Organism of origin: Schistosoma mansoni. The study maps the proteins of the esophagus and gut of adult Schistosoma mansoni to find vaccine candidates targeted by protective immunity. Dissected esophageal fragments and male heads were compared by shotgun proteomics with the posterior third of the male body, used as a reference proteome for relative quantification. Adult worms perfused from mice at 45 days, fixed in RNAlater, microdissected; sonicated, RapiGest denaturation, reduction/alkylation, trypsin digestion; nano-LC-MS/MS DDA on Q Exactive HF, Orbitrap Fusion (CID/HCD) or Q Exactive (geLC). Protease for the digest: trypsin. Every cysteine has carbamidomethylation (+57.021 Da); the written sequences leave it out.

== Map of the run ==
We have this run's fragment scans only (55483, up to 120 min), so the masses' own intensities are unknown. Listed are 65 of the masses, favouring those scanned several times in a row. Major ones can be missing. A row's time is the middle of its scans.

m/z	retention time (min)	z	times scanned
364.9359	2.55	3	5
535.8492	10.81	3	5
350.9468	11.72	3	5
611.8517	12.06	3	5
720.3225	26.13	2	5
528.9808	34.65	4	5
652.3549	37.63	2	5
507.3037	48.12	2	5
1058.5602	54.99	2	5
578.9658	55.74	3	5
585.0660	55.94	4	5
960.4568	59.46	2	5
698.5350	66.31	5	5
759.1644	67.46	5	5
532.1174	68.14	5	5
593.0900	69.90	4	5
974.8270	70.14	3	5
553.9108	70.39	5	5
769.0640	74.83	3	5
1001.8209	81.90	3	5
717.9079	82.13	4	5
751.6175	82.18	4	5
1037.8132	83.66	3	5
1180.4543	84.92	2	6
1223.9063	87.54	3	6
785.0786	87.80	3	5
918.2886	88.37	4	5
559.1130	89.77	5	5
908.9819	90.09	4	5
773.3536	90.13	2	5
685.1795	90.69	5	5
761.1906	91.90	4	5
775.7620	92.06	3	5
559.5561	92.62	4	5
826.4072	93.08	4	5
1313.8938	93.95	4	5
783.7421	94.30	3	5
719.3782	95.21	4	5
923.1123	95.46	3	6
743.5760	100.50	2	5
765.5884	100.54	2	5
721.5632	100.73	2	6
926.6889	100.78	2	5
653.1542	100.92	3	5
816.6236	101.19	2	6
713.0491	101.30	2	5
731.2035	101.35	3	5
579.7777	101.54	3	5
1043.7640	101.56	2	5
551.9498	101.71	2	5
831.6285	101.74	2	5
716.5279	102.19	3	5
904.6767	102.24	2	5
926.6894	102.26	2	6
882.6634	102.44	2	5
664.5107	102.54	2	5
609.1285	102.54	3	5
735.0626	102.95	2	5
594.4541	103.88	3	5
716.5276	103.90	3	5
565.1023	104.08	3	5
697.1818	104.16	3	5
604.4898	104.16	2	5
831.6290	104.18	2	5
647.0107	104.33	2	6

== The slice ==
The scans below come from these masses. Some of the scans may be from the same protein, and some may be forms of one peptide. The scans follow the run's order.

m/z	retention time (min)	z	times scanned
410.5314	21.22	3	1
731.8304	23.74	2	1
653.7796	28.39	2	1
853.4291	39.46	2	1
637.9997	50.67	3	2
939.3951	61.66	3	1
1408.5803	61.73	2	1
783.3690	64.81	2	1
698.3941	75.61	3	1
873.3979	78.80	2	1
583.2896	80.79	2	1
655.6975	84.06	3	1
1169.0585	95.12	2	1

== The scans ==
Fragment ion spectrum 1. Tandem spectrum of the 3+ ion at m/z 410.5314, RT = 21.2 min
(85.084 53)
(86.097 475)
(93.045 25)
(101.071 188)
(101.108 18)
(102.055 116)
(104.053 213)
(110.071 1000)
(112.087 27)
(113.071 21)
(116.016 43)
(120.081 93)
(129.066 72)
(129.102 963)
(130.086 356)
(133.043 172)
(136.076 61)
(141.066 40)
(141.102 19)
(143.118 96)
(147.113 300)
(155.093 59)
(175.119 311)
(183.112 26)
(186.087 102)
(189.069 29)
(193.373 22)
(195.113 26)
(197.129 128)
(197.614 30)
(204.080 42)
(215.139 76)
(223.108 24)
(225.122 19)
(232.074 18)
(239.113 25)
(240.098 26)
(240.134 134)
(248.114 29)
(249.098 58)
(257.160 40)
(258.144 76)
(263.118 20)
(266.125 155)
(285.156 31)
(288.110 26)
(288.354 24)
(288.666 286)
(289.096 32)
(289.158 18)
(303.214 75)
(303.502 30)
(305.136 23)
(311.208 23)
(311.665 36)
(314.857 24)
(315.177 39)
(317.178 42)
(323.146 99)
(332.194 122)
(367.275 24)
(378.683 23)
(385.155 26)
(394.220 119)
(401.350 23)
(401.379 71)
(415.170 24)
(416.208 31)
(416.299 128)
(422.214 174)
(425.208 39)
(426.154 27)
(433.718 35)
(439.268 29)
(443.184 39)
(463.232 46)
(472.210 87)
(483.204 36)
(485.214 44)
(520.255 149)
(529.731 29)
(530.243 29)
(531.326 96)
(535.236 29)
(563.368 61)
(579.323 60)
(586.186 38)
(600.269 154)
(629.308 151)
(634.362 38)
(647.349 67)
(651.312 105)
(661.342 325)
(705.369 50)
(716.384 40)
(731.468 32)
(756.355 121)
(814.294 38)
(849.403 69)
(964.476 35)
Possible peptides:
1) HQCCIDLKR, fairly high
From: Asp_protease domain-containing protein (A0A3Q0KGW5)
Assignments: 110.071 -> imm(H), 86.097 -> imm(L/I), 175.119 -> y1, 101.071 -> imm(Q), 133.043 -> imm(C(cam)), 266.125 -> b2, 416.299 -> y3, 531.326 -> y4, 303.214 -> y2, 249.098 -> b2-NH3, 257.160 -> y4-H2O++, 814.294 -> b6, 586.186 -> b4, 964.476 -> y7, 248.114 -> b2-H2O, 426.154 -> b3, 112.087 -> imm(R-NH3), 101.108 -> imm(K)

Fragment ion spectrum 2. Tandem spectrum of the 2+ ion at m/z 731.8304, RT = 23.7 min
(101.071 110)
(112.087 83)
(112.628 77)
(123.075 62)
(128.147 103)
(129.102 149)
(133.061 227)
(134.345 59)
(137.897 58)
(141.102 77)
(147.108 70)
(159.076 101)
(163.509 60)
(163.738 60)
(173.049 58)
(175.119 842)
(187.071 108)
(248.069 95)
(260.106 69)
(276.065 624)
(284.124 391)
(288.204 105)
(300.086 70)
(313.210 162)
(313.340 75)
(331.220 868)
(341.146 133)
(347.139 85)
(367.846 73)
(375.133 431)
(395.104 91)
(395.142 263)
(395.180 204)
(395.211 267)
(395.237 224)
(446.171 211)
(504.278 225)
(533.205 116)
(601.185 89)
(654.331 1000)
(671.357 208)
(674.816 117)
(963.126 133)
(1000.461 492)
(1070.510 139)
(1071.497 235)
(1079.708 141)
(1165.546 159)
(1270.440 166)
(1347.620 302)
Possible peptides:
1) DCVASCVPQDRR, high
From: DIF_5 (B8Y6H3)
Assignments: 654.331 -> y5-NH3, 331.220 -> y2, 175.119 -> y1, 276.065 -> b2, 1000.461 -> y8-NH3, 375.133 -> b3, 1347.620 -> y11, 1071.497 -> y9-NH3, 446.171 -> b4, 671.357 -> y5, 313.210 -> y2-H2O, 1070.510 -> y9-H2O, 341.146 -> internal PQD, 533.205 -> b5, 101.071 -> imm(Q), 159.076 -> internal AS, 248.069 -> a2, 347.139 -> a3, 112.087 -> imm(R-NH3), 260.106 -> internal CV

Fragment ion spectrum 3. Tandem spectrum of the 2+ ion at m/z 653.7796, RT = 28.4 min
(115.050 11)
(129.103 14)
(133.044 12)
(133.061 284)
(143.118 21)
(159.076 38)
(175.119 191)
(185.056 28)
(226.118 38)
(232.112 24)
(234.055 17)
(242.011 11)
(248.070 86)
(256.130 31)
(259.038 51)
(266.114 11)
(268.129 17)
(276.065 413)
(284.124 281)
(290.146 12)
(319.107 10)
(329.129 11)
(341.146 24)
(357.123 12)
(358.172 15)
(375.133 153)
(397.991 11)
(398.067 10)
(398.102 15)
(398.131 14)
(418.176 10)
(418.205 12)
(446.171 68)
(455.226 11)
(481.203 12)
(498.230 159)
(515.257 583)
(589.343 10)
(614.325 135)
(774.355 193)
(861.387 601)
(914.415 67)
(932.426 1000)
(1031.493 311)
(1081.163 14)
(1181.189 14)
Against scan 2, this peptide measures about 156.10 Da lighter. Recurring here: scan 2's b2, b3, b4 and y1. Shifted by that mass: scan 2's y5 to 515.257 (y4 here).
Possible peptides:
1) DCVASCVPQDR, high
From: DIF_5 (B8Y6H3)
Assignments: 932.426 -> y8, 861.387 -> y7, 515.257 -> y4, 276.065 -> b2, 1031.493 -> y9, 774.355 -> y6, 175.119 -> y1, 498.230 -> y4-NH3, 375.133 -> b3, 614.325 -> y5, 248.070 -> a2, 446.171 -> b4, 914.415 -> y8-H2O, 159.076 -> internal AS, 226.118 -> internal PQ, 341.146 -> internal PQD, 357.123 -> b3-H2O, 290.146 -> y2, 133.044 -> imm(C(cam)), 418.205 -> y3, 319.107 -> internal ASC, 418.176 -> a4

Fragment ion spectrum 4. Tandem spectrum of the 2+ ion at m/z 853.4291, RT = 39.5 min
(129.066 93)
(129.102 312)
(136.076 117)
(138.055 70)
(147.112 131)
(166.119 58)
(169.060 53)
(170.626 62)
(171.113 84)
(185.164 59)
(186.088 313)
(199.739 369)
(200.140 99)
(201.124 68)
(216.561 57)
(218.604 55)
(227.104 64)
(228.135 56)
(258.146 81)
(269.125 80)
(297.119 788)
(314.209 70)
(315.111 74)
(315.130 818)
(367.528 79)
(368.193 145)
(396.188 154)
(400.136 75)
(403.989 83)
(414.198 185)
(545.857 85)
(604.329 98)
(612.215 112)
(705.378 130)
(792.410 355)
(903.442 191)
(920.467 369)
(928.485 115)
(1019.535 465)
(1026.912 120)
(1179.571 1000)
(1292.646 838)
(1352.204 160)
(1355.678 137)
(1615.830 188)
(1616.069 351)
Possible peptides:
1) EGQVLCVQSTTNIEK, high
From: Asp_protease domain-containing protein (A0A3Q0KGW5)
Assignments: 1179.571 -> y10, 1292.646 -> y11, 315.130 -> b3, 297.119 -> b3-H2O, 1019.535 -> y9, 920.467 -> y8, 792.410 -> y7, 186.088 -> internal GQ, 129.102 -> y1-H2O, 903.442 -> y8-NH3, 414.198 -> b4, 396.188 -> b4-H2O, 147.112 -> y1, 705.378 -> y6, 200.140 -> internal QV-CO, 604.329 -> y5, 258.146 -> y2-H2O, 228.135 -> internal QV, 169.060 -> b2-H2O

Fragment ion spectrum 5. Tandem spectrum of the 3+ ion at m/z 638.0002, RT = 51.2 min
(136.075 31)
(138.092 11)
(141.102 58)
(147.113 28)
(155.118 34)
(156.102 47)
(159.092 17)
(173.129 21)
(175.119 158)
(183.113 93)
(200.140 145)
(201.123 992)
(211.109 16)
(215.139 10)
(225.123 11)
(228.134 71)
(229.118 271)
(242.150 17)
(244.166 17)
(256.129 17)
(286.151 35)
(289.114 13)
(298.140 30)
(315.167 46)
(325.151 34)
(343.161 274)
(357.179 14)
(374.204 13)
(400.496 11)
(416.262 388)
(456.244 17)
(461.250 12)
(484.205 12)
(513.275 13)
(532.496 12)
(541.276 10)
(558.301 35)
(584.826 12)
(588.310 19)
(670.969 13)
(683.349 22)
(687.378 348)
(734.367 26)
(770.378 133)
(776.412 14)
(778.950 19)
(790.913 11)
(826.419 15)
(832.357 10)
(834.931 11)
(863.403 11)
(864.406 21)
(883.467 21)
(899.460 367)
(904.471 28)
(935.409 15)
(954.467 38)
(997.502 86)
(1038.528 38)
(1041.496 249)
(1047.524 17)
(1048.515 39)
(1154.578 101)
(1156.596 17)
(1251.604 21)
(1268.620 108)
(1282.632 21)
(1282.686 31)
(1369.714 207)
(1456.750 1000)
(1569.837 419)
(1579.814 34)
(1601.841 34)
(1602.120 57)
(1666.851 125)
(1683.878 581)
Possible peptides:
1) DLNISSNIRPDVGDLQR, high
From: Putative cytosolic purine 5-nucleotidase (A0A3Q0KP95)
Assignments: 1456.750 -> y13, 201.123 -> a2, 1683.878 -> y15, 1569.837 -> y14, 416.262 -> y3, 899.460 -> y8, 687.378 -> y6, 343.161 -> b3, 229.118 -> b2, 1369.714 -> y12, 175.119 -> y1, 200.140 -> internal LN-CO, 1666.851 -> y15-NH3, 228.134 -> internal LN, 315.167 -> a3, 1038.528 -> y9-NH3, 286.151 -> y2-NH3, 325.151 -> b3-H2O, 1282.686 -> y11, 588.310 -> y5, 242.150 -> internal LQ, 456.244 -> b4, 211.109 -> b2-H2O, 776.412 -> y14-H2O++, 357.179 -> internal DLQ, 513.275 -> y4-H2O, 289.114 -> internal SSN, 584.826 -> y10++, 484.205 -> internal PDVGD

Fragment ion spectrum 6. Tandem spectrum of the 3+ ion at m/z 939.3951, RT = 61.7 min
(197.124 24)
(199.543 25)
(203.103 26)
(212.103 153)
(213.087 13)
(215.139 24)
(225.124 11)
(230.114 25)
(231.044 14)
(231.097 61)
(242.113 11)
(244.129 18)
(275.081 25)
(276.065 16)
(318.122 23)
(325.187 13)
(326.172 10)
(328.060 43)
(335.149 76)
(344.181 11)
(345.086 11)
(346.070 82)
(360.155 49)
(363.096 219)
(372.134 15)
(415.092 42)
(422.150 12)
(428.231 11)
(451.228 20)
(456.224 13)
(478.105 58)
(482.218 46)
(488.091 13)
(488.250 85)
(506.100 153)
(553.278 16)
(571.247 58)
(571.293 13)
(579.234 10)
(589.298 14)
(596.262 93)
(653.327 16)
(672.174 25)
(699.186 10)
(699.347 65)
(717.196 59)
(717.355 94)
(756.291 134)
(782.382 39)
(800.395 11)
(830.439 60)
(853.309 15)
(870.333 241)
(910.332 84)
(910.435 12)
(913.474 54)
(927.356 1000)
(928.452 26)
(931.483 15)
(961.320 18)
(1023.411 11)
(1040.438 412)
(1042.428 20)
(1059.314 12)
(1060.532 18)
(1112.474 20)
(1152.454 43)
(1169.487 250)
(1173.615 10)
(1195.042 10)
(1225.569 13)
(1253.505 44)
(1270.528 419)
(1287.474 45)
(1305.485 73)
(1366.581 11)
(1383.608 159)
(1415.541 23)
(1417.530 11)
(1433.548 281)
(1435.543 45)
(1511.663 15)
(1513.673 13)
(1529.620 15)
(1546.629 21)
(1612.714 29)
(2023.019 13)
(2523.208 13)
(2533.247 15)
Possible peptides: unknown

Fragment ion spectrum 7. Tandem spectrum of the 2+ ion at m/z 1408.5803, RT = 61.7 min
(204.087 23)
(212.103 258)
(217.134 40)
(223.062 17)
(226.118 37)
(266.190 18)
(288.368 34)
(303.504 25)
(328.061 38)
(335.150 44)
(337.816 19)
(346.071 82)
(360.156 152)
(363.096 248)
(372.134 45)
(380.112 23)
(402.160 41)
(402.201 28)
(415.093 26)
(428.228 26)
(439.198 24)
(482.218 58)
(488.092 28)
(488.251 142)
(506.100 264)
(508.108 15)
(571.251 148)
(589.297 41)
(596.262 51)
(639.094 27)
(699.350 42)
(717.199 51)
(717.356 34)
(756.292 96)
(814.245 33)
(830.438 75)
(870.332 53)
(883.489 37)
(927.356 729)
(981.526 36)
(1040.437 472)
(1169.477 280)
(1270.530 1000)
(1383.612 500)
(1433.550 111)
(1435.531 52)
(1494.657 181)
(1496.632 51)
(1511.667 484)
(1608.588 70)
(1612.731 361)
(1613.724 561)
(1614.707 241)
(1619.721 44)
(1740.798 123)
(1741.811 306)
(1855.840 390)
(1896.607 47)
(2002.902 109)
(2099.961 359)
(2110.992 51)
Possible peptides: unknown

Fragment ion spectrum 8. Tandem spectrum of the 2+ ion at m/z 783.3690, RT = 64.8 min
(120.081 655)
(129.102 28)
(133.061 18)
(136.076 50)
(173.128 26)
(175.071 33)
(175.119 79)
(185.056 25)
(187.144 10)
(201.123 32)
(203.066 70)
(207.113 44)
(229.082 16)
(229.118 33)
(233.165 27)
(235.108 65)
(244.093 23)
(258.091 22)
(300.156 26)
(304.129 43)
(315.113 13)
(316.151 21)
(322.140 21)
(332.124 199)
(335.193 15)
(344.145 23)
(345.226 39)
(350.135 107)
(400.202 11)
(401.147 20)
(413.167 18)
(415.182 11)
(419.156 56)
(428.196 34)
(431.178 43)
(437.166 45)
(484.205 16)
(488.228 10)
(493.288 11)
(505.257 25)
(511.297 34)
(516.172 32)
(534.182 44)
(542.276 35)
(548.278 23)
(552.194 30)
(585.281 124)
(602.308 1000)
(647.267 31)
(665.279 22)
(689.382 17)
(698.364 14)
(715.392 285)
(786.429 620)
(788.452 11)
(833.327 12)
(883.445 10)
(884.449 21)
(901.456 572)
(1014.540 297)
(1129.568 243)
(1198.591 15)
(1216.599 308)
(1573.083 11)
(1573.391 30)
Possible peptides:
1) DSFSDLDALPCGLR, high
From: Putative cytosolic purine 5-nucleotidase (A0A3Q0KP95)
Assignments: 602.308 -> y5, 120.081 -> imm(F), 786.429 -> y7, 901.456 -> y8, 1216.599 -> y11, 1014.540 -> y9, 715.392 -> y6, 1129.568 -> y10, 332.124 -> b3-H2O, 585.281 -> y5-NH3, 350.135 -> b3, 175.119 -> y1, 203.066 -> b2, 235.108 -> internal SF, 419.156 -> b4-H2O, 437.166 -> b4, 207.113 -> internal SF-CO, 534.182 -> b5-H2O, 431.178 -> internal SDLD, 345.226 -> y3, 428.196 -> internal LPCG, 175.071 -> a2, 229.118 -> internal DL, 201.123 -> internal DL-CO, 647.267 -> b6-H2O, 552.194 -> b5, 300.156 -> internal LDA, 505.257 -> y4, 185.056 -> b2-H2O, 344.145 -> internal DLD, 258.091 -> internal PC, 665.279 -> b6, 322.140 -> a3, 316.151 -> internal SDL, 1198.591 -> y11-H2O, 698.364 -> y6-NH3, 315.113 -> internal PCG, 833.327 -> b8-H2O, 415.182 -> internal DLDA, 488.228 -> y4-NH3, 883.445 -> y8-H2O

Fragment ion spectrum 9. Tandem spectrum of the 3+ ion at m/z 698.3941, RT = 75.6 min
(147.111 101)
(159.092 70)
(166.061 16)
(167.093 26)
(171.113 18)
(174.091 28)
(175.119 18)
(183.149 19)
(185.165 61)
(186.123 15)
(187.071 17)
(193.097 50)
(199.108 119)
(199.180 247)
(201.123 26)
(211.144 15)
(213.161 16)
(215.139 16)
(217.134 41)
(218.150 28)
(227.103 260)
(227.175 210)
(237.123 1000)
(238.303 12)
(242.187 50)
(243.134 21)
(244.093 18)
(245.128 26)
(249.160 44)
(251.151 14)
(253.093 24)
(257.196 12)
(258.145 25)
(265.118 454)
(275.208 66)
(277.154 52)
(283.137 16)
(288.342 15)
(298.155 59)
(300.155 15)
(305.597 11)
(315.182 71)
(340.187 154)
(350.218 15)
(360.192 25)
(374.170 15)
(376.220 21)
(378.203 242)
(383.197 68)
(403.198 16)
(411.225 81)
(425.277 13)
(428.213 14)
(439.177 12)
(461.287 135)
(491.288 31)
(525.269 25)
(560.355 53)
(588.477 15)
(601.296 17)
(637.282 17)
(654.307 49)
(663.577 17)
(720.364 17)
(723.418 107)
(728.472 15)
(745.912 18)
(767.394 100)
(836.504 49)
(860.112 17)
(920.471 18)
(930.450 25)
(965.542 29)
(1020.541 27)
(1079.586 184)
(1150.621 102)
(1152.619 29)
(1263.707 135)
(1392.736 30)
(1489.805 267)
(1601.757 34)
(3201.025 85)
Possible peptides:
1) TYLIIPELANEIYVWKK, high
From: Putative cytosolic purine 5-nucleotidase (A0A3Q0KP95)
Assignments: 237.123 -> a2, 265.118 -> b2, 1489.805 -> y12, 227.103 -> internal PE, 199.180 -> internal LI-CO, 378.203 -> b3, 227.175 -> internal LI, 1079.586 -> y8, 340.187 -> internal IPE, 461.287 -> y3, 1263.707 -> y10, 199.108 -> internal PE-CO, 723.418 -> y5, 1150.621 -> y9, 147.111 -> y1, 411.225 -> internal PELA, 315.182 -> internal WK, 159.092 -> imm(W), 275.208 -> y2, 560.355 -> y4, 277.154 -> internal YL, 836.504 -> y6, 654.307 -> internal PELANE, 249.160 -> internal YL-CO, 491.288 -> b4, 1392.736 -> y11, 965.542 -> y7, 525.269 -> internal PELAN, 360.192 -> b3-H2O, 243.134 -> internal EL, 376.220 -> internal IYV, 183.149 -> internal IP-CO, 244.093 -> internal NE, 215.139 -> internal EL-CO, 211.144 -> internal IP, 428.213 -> internal ELAN, 257.196 -> y2-H2O

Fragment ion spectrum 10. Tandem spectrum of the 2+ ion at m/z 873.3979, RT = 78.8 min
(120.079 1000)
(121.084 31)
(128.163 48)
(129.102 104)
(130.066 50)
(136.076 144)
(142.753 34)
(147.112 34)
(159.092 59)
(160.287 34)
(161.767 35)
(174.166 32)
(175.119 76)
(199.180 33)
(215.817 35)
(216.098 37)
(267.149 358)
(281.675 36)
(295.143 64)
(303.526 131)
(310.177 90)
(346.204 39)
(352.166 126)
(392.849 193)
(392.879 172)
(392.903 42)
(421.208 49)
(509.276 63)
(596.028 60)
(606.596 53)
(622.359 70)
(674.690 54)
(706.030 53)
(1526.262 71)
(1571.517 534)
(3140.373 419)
Possible peptides:
1) FFGFDMDYTLAQYK, fairly high
From: Putative cytosolic purine 5-nucleotidase (A0A3Q0KP95)
Assignments: 120.079 -> imm(F), 267.149 -> a2, 136.076 -> imm(Y), 352.166 -> b3, 129.102 -> y1-H2O, 310.177 -> y2, 622.359 -> y5, 295.143 -> b2, 509.276 -> y4, 421.208 -> y3-NH3, 147.112 -> y1, 121.084 -> imm(F) M+1

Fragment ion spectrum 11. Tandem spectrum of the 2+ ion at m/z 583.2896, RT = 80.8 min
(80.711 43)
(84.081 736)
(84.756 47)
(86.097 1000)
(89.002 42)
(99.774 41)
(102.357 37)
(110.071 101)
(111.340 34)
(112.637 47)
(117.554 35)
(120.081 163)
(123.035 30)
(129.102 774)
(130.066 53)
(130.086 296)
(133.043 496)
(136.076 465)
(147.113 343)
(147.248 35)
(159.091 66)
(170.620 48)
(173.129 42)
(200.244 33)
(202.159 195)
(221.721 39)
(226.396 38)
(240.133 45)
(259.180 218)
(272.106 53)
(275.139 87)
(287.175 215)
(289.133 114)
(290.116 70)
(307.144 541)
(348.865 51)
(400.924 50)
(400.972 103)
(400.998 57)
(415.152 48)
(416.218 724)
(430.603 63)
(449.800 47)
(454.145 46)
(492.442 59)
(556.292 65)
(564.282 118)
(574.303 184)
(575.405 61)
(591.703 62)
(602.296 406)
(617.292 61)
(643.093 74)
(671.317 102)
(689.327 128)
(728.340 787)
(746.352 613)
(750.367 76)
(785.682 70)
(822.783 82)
Possible peptides:
1) [Acetyl]-M[Oxidation]LISNKNCK, fairly high
From: receptor protein-tyrosine kinase (A0A5K4EX24)
Assignments: 86.097 -> imm(L/I), 129.102 -> y1-H2O, 84.081 -> imm(K-NH3), 416.218 -> b3, 307.144 -> y2, 133.043 -> imm(C(cam)), 147.113 -> y1, 130.086 -> y1-NH3, 289.133 -> y2-H2O, 275.139 -> y4++, 750.367 -> y6, 290.116 -> y2-NH3, 617.292 -> b5

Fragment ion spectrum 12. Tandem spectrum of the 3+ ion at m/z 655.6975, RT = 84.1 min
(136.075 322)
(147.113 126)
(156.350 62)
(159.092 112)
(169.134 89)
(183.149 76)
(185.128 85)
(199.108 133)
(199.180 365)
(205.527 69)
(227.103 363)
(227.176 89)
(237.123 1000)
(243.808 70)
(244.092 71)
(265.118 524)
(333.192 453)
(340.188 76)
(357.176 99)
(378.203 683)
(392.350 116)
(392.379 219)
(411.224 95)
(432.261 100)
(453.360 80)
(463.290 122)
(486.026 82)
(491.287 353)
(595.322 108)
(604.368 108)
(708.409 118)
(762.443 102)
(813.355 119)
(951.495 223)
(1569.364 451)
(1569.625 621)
Relative to scan 9, this peptide measures about 128.09 Da lighter. Shared peaks include scan 9's b2, b3, b4 and y1. Moved by the same mass: scan 9's y3 to 333.192 (y2 here), y4 to 432.261 (y3 here), y5 to 595.322 (y4 here), y6 to 708.409 (y5 here), y8 to 951.495 (y7 here).
Possible peptides:
1) TYLIIPELANEIYVWK, high
From: Putative cytosolic purine 5-nucleotidase (A0A3Q0KP95)
Assignments: 237.123 -> a2, 378.203 -> b3, 265.118 -> b2, 333.192 -> y2, 199.180 -> internal LI-CO, 227.103 -> internal PE, 491.287 -> b4, 136.075 -> imm(Y), 951.495 -> y7, 199.108 -> internal PE-CO, 147.113 -> y1, 463.290 -> a4, 708.409 -> y5, 159.092 -> imm(W), 604.368 -> b5, 595.322 -> y4, 432.261 -> y3, 357.176 -> internal NEI, 411.224 -> internal PELA, 227.176 -> internal LI, 185.128 -> internal LA, 340.188 -> internal IPE, 244.092 -> internal NE

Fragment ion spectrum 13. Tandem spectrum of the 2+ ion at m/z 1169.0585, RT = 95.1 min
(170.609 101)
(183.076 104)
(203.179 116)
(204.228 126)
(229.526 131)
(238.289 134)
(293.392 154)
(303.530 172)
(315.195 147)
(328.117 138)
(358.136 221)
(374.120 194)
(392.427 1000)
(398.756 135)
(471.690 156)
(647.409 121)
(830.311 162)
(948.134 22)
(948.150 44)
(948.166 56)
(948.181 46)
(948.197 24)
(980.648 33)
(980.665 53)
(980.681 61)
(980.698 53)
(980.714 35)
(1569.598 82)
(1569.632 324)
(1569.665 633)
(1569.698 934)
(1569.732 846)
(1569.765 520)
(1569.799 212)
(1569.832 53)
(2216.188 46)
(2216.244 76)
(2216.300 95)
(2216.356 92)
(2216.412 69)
Possible peptides: unidentified

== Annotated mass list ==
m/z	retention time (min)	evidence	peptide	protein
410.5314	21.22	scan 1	HQCCIDLKR	Asp_protease domain-containing protein (A0A3Q0KGW5)
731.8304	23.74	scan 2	DCVASCVPQDRR	DIF_5 (B8Y6H3)
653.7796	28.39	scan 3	DCVASCVPQDR	DIF_5 (B8Y6H3)
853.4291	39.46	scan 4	EGQVLCVQSTTNIEK	Asp_protease domain-containing protein (A0A3Q0KGW5)
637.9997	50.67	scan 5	DLNISSNIRPDVGDLQR	Putative cytosolic purine 5-nucleotidase (A0A3Q0KP95)
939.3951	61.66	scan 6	not assigned	-
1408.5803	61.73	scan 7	not assigned	-
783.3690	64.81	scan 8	DSFSDLDALPCGLR	Putative cytosolic purine 5-nucleotidase (A0A3Q0KP95)
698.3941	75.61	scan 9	TYLIIPELANEIYVWKK	Putative cytosolic purine 5-nucleotidase (A0A3Q0KP95)
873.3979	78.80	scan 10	FFGFDMDYTLAQYK	Putative cytosolic purine 5-nucleotidase (A0A3Q0KP95)
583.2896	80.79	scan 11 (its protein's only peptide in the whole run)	[Acetyl]-M[Oxidation]LISNKNCK	receptor protein-tyrosine kinase (A0A5K4EX24) (rests on one peptide)
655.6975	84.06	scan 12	TYLIIPELANEIYVWK	Putative cytosolic purine 5-nucleotidase (A0A3Q0KP95)
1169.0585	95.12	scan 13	not assigned	-

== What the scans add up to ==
- Scans 1 and 4: 2 peptides of Asp_protease domain-containing protein (A0A3Q0KGW5). These scans cover residues 19-33 and 277-285 of its 371 residues.
- Scans 2 and 3: 2 peptides of DIF_5 (B8Y6H3). These scans cover residues 68-79 of its 124 residues.
- Scans 5, 8, 9, 10 and 12: 5 peptides of Putative cytosolic purine 5-nucleotidase (A0A3Q0KP95). These scans cover residues 39-52, 355-371, 392-408 and 485-498 of its 546 residues.